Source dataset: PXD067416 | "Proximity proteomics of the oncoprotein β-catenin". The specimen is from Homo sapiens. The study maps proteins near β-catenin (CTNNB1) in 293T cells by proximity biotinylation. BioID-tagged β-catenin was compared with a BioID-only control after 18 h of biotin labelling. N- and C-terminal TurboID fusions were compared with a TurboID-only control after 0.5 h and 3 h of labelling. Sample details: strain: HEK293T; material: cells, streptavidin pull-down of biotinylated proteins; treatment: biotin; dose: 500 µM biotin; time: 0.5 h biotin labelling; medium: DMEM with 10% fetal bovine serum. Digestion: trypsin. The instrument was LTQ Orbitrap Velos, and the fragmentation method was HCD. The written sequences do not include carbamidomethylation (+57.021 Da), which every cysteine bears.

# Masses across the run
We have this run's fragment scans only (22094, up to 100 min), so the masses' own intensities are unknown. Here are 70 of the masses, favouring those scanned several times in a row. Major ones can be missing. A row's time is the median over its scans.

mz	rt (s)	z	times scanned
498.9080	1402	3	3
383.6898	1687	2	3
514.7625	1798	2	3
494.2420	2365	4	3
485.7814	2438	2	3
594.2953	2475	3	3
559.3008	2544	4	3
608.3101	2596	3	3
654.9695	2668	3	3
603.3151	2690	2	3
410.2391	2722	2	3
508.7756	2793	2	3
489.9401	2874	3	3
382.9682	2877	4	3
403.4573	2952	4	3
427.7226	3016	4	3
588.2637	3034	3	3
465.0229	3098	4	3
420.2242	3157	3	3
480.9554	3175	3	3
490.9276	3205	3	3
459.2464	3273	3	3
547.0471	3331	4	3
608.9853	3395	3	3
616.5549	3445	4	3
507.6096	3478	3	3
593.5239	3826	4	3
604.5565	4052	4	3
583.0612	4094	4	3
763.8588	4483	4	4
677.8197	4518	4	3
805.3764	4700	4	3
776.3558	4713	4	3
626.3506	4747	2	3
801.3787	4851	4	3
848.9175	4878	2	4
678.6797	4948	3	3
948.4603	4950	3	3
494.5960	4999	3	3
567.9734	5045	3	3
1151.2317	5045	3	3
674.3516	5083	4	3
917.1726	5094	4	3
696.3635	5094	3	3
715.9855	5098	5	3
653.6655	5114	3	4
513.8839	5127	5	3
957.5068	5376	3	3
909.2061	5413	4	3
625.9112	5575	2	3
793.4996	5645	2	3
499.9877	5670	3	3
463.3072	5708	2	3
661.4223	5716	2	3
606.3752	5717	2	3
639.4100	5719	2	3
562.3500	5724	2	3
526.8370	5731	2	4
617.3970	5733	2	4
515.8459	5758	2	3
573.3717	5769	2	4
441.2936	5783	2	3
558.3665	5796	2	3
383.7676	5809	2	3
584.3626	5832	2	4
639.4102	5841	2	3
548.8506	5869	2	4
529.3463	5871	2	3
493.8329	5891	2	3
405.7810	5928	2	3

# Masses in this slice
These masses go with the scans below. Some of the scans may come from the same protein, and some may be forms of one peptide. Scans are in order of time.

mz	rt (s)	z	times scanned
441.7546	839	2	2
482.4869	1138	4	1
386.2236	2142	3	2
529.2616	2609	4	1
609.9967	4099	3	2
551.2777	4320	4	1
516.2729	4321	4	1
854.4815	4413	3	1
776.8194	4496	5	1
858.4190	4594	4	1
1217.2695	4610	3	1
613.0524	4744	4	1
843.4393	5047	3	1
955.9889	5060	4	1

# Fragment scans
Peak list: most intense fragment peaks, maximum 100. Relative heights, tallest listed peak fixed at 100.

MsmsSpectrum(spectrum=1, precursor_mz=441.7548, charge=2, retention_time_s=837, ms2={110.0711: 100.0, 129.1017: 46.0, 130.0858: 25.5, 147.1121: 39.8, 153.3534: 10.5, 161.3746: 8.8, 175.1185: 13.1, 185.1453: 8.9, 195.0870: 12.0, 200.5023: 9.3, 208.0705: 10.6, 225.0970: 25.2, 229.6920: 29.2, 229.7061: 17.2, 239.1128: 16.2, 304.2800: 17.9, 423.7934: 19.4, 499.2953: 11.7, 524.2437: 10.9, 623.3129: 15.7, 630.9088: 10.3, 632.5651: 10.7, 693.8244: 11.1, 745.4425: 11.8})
Annotated peaks: 147.1121 y1; 745.4425 y7; 239.1128 b2; 524.2437 b5; 623.3129 b6; 129.1017 y1-H2O; 130.0858 y1-NH3; 110.0711 H immonium
Possible sequences:
#1 HTVGEVIK (very likely)

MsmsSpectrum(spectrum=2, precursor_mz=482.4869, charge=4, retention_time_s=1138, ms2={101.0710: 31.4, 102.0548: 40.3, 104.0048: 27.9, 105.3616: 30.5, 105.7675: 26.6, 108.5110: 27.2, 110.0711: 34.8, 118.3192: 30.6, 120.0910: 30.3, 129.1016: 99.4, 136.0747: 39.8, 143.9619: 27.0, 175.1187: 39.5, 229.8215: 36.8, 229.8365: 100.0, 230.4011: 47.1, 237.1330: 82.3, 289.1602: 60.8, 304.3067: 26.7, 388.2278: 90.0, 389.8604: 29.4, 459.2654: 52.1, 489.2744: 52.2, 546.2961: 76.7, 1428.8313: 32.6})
Annotated peaks: 175.1187 y1; 289.1602 y2; 388.2278 y3; 459.2654 y4; 546.2961 y5; 237.1330 b2; 101.0710 Q immonium; 102.0548 E immonium; 110.0711 H immonium
Possible sequences:
#1 VHEQSGERESELSAVNR (very likely)

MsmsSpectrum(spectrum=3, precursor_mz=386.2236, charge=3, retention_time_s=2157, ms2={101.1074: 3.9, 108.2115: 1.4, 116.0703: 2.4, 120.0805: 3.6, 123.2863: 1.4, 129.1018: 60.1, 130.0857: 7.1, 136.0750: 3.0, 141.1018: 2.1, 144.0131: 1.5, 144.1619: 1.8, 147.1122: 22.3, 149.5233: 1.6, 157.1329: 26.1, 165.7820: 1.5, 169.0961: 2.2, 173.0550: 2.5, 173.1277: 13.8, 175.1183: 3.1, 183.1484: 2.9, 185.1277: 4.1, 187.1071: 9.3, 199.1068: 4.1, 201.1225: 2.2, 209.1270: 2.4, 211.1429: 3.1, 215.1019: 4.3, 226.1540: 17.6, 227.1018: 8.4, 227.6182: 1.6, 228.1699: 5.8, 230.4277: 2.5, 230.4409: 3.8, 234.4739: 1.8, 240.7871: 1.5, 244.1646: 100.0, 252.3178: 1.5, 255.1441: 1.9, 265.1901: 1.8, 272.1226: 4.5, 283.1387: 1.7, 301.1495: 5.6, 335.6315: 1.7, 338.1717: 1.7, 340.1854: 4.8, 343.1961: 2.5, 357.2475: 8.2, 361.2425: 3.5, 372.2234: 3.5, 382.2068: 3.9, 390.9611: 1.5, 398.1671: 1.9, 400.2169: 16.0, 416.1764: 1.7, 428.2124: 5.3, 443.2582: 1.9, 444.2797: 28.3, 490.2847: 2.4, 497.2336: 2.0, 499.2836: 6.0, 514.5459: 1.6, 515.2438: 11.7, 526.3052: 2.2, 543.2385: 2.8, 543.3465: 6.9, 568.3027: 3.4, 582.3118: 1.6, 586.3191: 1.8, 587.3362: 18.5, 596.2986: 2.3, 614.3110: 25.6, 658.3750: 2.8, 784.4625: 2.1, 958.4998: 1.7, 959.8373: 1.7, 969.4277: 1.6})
Annotated peaks: 147.1122 y1; 244.1646 y2; 357.2475 y3; 444.2797 y4; 543.3465 y5; 658.3750 y6; 228.1699 b2; 400.2169 b4; 499.2836 b5; 614.3110 b6; 129.1018 y1-H2O; 130.0857 y1-NH3; 226.1540 y2-H2O; 211.1429 b2-NH3; 382.2068 b4-H2O; 596.2986 b6-H2O; 372.2234 a4; 586.3191 a6; 169.0961 VS-H2O internal; 173.0550 GD internal; 173.1277 SL-CO internal; 187.1071 VS internal; 201.1225 SL internal; 215.1019 DV internal; 272.1226 GDV internal; 301.1495 KGD internal; 101.1074 K immonium
Possible sequences:
#1 VKGDVDVSLPK (near certain)

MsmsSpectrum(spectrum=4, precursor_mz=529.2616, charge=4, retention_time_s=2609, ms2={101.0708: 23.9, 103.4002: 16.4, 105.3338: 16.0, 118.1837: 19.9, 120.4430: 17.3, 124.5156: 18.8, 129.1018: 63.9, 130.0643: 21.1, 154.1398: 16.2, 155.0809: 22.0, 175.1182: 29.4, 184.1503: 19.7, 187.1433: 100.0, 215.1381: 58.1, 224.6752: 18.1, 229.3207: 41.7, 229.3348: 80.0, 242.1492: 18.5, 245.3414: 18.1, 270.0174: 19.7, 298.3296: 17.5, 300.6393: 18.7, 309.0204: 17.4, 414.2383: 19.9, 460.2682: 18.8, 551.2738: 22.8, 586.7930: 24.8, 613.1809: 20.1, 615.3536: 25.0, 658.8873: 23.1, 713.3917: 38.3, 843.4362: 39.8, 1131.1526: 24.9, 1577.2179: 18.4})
Annotated peaks: 175.1182 y1; 551.2738 y10++; 586.7930 y11++; 414.2383 b4
Possible sequences:
#1 KVADEGSGPTAGDMAGLERPR (toss-up)

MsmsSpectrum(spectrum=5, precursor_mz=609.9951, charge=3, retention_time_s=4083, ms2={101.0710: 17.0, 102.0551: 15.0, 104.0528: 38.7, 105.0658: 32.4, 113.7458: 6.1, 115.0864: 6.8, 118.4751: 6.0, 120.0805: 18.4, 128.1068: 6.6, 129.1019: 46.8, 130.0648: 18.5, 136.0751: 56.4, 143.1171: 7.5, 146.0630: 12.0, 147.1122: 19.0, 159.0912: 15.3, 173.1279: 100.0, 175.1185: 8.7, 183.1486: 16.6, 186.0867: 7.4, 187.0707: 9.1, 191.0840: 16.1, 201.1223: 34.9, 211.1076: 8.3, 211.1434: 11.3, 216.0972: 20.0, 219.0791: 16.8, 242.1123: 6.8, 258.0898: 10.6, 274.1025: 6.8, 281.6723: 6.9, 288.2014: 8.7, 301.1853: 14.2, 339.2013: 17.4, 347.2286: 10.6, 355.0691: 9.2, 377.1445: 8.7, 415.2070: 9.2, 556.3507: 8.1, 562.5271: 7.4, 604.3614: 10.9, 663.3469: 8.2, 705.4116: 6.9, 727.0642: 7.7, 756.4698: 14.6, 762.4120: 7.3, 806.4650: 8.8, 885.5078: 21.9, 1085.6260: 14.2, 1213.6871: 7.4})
Annotated peaks: 147.1122 y1; 301.1853 y3; 556.3507 y5; 756.4698 y7; 885.5078 y8; 1085.6260 y10; 1213.6871 y11; 219.0791 b2; 129.1019 y1-H2O; 258.0898 b3-H2O; 191.0840 a2; 274.1025 SGE internal; 339.2013 PIQ internal; 101.0710 Q immonium; 102.0551 E immonium; 104.0528 M immonium
Possible sequences:
#1 MSGEPIQTVESIRVPGK (very likely)

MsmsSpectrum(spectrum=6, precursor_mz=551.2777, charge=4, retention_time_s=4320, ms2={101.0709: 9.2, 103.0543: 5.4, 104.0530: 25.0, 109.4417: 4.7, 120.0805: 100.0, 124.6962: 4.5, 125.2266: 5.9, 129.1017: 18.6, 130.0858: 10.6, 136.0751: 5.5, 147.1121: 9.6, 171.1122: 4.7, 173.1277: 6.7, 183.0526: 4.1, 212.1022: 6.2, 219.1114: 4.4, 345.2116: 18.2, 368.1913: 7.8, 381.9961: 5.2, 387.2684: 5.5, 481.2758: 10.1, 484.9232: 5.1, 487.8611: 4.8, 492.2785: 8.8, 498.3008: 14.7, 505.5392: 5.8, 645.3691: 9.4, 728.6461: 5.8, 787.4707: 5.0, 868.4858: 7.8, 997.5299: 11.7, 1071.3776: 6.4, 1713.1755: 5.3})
Annotated peaks: 147.1121 y1; 345.2116 y3; 492.2785 y4; 868.4858 y7; 997.5299 y8; 498.3008 b4; 645.3691 b5; 129.1017 y1-H2O; 130.0858 y1-NH3; 120.0805 b2-H2O++; 481.2758 b4-NH3; 219.1114 FA internal; 101.0709 Q immonium; 104.0530 M immonium
Possible sequences:
#1 KQIQFADDMQEFTKFPTK (very likely)

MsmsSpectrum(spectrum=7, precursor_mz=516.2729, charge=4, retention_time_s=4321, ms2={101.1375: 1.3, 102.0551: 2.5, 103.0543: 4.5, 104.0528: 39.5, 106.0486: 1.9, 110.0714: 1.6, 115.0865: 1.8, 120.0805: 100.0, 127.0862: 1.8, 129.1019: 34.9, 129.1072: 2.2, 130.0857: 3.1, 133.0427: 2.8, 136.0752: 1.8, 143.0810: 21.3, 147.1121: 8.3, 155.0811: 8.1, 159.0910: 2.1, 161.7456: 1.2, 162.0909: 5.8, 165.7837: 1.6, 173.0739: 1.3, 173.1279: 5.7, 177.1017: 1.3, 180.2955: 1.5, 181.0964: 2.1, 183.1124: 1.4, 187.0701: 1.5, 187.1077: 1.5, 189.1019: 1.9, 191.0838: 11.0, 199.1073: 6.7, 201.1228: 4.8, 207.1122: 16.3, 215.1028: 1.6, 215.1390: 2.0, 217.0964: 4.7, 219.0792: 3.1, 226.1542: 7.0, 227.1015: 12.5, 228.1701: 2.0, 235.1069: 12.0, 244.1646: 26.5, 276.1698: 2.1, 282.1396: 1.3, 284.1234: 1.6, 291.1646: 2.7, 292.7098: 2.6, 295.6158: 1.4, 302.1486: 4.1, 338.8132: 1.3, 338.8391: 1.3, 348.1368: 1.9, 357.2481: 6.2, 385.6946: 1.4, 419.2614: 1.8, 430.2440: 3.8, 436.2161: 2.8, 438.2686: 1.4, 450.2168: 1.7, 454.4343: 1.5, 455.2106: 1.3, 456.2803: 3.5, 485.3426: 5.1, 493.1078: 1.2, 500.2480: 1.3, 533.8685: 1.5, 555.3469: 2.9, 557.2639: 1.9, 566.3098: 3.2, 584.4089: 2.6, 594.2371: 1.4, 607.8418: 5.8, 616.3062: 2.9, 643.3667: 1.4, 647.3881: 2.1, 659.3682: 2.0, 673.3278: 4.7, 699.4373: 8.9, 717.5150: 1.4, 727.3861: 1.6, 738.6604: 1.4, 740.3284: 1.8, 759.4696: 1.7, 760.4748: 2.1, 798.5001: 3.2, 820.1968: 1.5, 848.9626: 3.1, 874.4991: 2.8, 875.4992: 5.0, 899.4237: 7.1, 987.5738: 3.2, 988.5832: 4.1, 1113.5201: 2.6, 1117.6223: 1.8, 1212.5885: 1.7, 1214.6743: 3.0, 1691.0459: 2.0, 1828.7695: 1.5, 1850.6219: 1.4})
Annotated peaks: 147.1121 y1; 244.1646 y2; 357.2481 y3; 485.3426 y4; 584.4089 y5; 292.7098 y5++; 699.4373 y6; 798.5001 y7; 848.9626 y16++; 566.3098 y16+++; 235.1069 b2; 129.1019 y1-H2O; 130.0857 y1-NH3; 226.1542 y2-H2O; 217.0964 b2-H2O; 348.1368 b3-H2O; 207.1122 a2; 127.0862 PG-CO internal; 155.0811 PG internal; 187.0701 GE internal; 187.1077 VD-CO internal; 191.0838 SM-CO internal; 199.1073 PE-CO internal; 215.1028 VD internal; 219.0792 SM internal; 227.1015 PE internal; 228.1701 VK internal; 276.1698 FK internal; 284.1234 EGP internal; 302.1486 PGF internal; 430.2440 PGFK internal; 456.2803 DVKL internal; 616.3062 PGFKGE internal; 102.0551 E immonium; 104.0528 M immonium; 120.0805 F immonium
Possible sequences:
#1 FSMPGFKGEGPEVDVKLPK (near certain)

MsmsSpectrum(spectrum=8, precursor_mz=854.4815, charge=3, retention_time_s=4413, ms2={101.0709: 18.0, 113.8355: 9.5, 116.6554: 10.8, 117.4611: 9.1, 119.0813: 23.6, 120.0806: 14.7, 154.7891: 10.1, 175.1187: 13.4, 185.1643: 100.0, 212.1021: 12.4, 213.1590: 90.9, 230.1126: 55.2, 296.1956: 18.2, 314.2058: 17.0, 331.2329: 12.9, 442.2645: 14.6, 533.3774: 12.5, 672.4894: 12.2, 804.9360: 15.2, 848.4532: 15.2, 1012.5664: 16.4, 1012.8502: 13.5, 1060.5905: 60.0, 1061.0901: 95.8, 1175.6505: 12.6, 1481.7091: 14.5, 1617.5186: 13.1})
Annotated peaks: 175.1187 y1; 804.9360 y17++; 848.4532 y18++; 1060.5905 y22++; 213.1590 b2; 314.2058 b3; 442.2645 b4; 296.1956 b3-H2O; 185.1643 a2; 212.1021 TQ-H2O internal; 230.1126 TQ internal; 101.0709 Q immonium; 1061.0901 y22++ isotope
Possible sequences:
#1 LVTQPTLLSATAGRPSGSTPLGPLAR (toss-up)

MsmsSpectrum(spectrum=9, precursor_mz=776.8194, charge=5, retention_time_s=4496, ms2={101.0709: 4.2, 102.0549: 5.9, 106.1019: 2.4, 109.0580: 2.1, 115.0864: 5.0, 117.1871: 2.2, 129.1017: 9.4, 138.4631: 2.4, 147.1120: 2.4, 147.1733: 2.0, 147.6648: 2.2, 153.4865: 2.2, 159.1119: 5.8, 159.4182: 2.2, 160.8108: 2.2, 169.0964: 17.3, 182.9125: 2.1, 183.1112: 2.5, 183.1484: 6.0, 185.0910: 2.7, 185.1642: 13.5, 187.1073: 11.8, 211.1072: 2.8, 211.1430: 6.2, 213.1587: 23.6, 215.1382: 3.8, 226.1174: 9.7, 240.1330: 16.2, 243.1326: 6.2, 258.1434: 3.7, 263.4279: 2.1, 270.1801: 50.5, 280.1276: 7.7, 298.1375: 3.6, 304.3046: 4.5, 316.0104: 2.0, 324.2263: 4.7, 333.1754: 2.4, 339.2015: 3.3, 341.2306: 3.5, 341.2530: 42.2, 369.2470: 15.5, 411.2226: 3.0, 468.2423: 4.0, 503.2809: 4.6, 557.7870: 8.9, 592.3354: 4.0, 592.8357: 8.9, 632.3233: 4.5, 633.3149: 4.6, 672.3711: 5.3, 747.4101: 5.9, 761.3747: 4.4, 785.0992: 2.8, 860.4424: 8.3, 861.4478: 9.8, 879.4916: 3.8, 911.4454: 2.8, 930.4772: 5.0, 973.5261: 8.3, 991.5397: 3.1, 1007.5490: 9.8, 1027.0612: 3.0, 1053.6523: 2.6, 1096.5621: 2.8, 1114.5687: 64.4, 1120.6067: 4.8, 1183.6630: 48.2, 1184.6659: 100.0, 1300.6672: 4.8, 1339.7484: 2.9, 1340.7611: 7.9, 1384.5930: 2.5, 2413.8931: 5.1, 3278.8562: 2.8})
Annotated peaks: 147.1120 y1; 333.1754 y3; 503.2809 y5; 632.3233 y6; 930.4772 y9; 1114.5687 y11; 557.7870 y11++; 1300.6672 y13; 187.1073 b2; 258.1434 b3; 1007.5490 b21++; 129.1017 y1-H2O; 1096.5621 y11-H2O; 169.0964 b2-H2O; 240.1330 b3-H2O; 159.1119 a2; 280.1276 APE-H2O internal; 298.1375 APE internal; 339.2015 PQL internal; 468.2423 PQLE internal; 101.0709 Q immonium; 102.0549 E immonium
Possible sequences:
#1 VSAPEVSVGHKGGKPGLTIQAPQLEVSVPSANIEGLEGK (very likely)
Probably mixed in: VLGVPIIVQASQAEK/2 at m/z 776.46, with 213.1587 b2; 270.1801 b3; 369.2470 b4; 633.3149 y6; 761.3747 y7; 860.4424 y8; 973.5261 y9; 1183.6630 y11; 1339.7484 y13

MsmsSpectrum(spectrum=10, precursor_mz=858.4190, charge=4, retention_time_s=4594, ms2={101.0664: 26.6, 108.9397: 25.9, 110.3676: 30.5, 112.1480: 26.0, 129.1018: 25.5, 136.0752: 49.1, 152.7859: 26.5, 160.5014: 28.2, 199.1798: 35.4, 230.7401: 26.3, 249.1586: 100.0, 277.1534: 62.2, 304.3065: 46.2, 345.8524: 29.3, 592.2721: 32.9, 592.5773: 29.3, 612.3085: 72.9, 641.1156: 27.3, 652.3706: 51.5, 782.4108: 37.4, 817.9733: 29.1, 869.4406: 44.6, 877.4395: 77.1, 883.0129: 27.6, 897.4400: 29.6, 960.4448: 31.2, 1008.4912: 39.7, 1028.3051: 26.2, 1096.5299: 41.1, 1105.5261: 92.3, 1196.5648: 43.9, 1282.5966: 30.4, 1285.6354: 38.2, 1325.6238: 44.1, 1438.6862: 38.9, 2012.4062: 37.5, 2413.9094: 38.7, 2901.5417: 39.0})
Annotated peaks: 877.4395 y7; 1008.4912 y8; 1105.5261 y9; 592.2721 b10++; 1282.5966 b11; 1325.6238 b24++; 129.1018 y1-H2O; 960.4448 b17-NH3++; 136.0752 Y immonium
Possible sequences:
#1 RQHESTIESDVPIDVETVTSTPMPLYDNQK selected as M+1 (toss-up)

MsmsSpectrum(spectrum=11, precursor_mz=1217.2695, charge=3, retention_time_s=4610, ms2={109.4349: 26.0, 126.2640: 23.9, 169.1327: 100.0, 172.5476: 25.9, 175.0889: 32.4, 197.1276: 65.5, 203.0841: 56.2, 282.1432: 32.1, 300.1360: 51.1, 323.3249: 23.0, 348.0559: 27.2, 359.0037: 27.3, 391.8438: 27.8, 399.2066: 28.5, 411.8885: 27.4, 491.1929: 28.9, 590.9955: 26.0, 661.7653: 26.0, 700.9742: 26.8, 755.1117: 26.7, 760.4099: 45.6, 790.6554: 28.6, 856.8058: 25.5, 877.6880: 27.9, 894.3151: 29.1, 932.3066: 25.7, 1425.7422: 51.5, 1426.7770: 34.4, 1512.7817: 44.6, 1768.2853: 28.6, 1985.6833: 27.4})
Annotated peaks: 760.4099 y6; 1425.7422 y12; 1512.7817 y13; 203.0841 b2; 300.1360 b3; 399.2066 b4; 175.0889 a2
Possible sequences:
#1 AMPVPTTPEFQSPVTTDQPISPEPITQPSCIKR (toss-up)

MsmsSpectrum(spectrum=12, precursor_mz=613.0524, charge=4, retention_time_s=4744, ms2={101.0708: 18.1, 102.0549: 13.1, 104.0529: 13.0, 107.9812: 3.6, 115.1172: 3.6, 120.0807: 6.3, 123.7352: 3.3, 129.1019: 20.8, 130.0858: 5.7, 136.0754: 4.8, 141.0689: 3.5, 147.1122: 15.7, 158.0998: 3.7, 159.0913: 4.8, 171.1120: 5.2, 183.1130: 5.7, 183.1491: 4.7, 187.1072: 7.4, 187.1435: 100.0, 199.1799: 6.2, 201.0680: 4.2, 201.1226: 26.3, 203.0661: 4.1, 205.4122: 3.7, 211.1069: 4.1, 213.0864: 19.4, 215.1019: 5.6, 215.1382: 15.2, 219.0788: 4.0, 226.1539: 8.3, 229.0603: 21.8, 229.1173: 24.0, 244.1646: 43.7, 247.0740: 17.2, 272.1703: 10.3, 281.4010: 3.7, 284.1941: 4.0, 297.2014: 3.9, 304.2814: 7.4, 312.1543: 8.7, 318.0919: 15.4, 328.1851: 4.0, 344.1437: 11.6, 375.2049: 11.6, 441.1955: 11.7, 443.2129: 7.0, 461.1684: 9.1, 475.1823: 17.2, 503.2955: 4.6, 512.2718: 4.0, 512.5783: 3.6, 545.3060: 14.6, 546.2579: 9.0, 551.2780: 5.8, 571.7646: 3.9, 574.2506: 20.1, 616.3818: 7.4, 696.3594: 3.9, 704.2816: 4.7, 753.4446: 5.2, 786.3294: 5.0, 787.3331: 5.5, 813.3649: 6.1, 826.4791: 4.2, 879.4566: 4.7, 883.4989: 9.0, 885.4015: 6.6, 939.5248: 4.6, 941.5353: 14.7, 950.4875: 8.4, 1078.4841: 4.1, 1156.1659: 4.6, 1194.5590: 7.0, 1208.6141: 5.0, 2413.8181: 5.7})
Annotated peaks: 147.1122 y1; 244.1646 y2; 375.2049 y3; 503.2955 y4; 616.3818 y5; 753.4446 y6; 939.5248 y7; 1208.6141 y10; 247.0740 b2; 475.1823 b4; 574.2506 b5; 786.3294 b7; 885.4015 b8; 129.1019 y1-H2O; 130.0858 y1-NH3; 226.1539 y2-H2O; 229.0603 b2-H2O; 219.0788 a2; 546.2579 a5; 312.1543 DVP internal; 328.1851 IDV internal; 344.1437 DID internal; 441.1955 PDVE internal; 443.2129 DIDV internal; 101.0708 Q immonium; 102.0549 E immonium; 104.0529 M immonium; 159.0913 W immonium
Possible sequences:
#1 MDIDVPDVEVQGPDWHLKMPK (near certain)
Probably mixed in: TLSDDLDEAAKEFQEK/3 at m/z 613.63, with 215.1382 b2; 551.2780 y4; 879.4566 y7; 950.4875 y8; 1194.5590 y10

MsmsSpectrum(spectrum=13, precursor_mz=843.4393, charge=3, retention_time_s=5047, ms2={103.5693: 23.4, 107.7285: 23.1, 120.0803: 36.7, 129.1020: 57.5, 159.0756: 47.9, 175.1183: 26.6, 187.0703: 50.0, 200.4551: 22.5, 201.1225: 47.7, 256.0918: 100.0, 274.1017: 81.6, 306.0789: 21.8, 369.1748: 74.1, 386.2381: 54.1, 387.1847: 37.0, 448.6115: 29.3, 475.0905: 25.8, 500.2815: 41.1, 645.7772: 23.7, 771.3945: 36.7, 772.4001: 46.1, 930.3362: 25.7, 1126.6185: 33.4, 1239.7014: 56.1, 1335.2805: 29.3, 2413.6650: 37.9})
Annotated peaks: 386.2381 y4; 500.2815 y5; 771.3945 y8; 1126.6185 y11; 1239.7014 y12; 187.0703 b2; 274.1017 b3; 387.1847 b4; 129.1020 y1-H2O; 201.1225 y2-NH3; 256.0918 b3-H2O; 369.1748 b4-H2O; 159.0756 a2
Possible sequences:
#1 DASLMVTNDGATILKNIGVDNPAAK (very likely)

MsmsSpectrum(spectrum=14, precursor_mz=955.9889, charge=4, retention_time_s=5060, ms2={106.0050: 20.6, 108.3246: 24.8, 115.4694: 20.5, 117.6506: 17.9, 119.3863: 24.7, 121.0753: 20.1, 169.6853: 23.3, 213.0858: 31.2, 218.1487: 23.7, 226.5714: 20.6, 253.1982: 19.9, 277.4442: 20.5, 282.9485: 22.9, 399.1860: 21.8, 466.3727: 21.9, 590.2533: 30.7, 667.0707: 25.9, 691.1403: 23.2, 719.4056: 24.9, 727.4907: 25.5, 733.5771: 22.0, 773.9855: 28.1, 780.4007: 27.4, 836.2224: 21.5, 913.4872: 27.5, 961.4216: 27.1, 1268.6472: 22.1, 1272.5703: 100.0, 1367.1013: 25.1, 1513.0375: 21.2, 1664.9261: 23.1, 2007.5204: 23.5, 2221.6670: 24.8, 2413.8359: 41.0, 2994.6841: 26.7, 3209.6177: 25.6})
Annotated peaks: 218.1487 y2; 590.2533 y5; 961.4216 y8; 1272.5703 y11; 913.4872 b9; 719.4056 b14++; 399.1860 PSVD internal
Possible sequences:
#1 VKGDVDVSLPKLEGDLTGPSVDVEVPDVELECPDAK (toss-up)

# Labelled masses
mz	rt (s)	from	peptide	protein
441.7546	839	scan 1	HTVGEVIK	NEK1
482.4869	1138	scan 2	VHEQSGERESELSAVNR	ARHGAP21
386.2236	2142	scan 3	VKGDVDVSLPK	AHNAK
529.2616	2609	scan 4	KVADEGSGPTAGDMAGLERPR (uncertain)	KIAA1671, if the peptide is right
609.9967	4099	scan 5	MSGEPIQTVESIRVPGK	RPRD2
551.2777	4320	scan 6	KQIQFADDMQEFTKFPTK	AHCYL1
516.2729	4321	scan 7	FSMPGFKGEGPEVDVKLPK	AHNAK
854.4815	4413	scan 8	LVTQPTLLSATAGRPSGSTPLGPLAR (uncertain)	ARID3B, if the peptide is right
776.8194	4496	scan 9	VSAPEVSVGHKGGKPGLTIQAPQLEVSVPSANIEGLEGK	AHNAK
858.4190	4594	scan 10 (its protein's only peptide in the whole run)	RQHESTIESDVPIDVETVTSTPMPLYDNQK selected as M+1 (uncertain)	KANSL3, if the peptide is right (rests on one peptide)
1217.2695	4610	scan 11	AMPVPTTPEFQSPVTTDQPISPEPITQPSCIKR (uncertain)	MDC1, if the peptide is right
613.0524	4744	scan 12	MDIDVPDVEVQGPDWHLKMPK	AHNAK
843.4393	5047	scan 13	DASLMVTNDGATILKNIGVDNPAAK	CCT2
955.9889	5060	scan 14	VKGDVDVSLPKLEGDLTGPSVDVEVPDVELECPDAK (uncertain)	AHNAK, if the peptide is right

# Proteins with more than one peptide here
- Scans 3, 7, 9 and 12: 4 peptides of Neuroblast differentiation-associated protein AHNAK (AHNAK, Q09666). These scans cover residues 331-369, 859-879, 1390-1408 and 2131-2141 of its 5890 residues. Scan 14 may belong here too.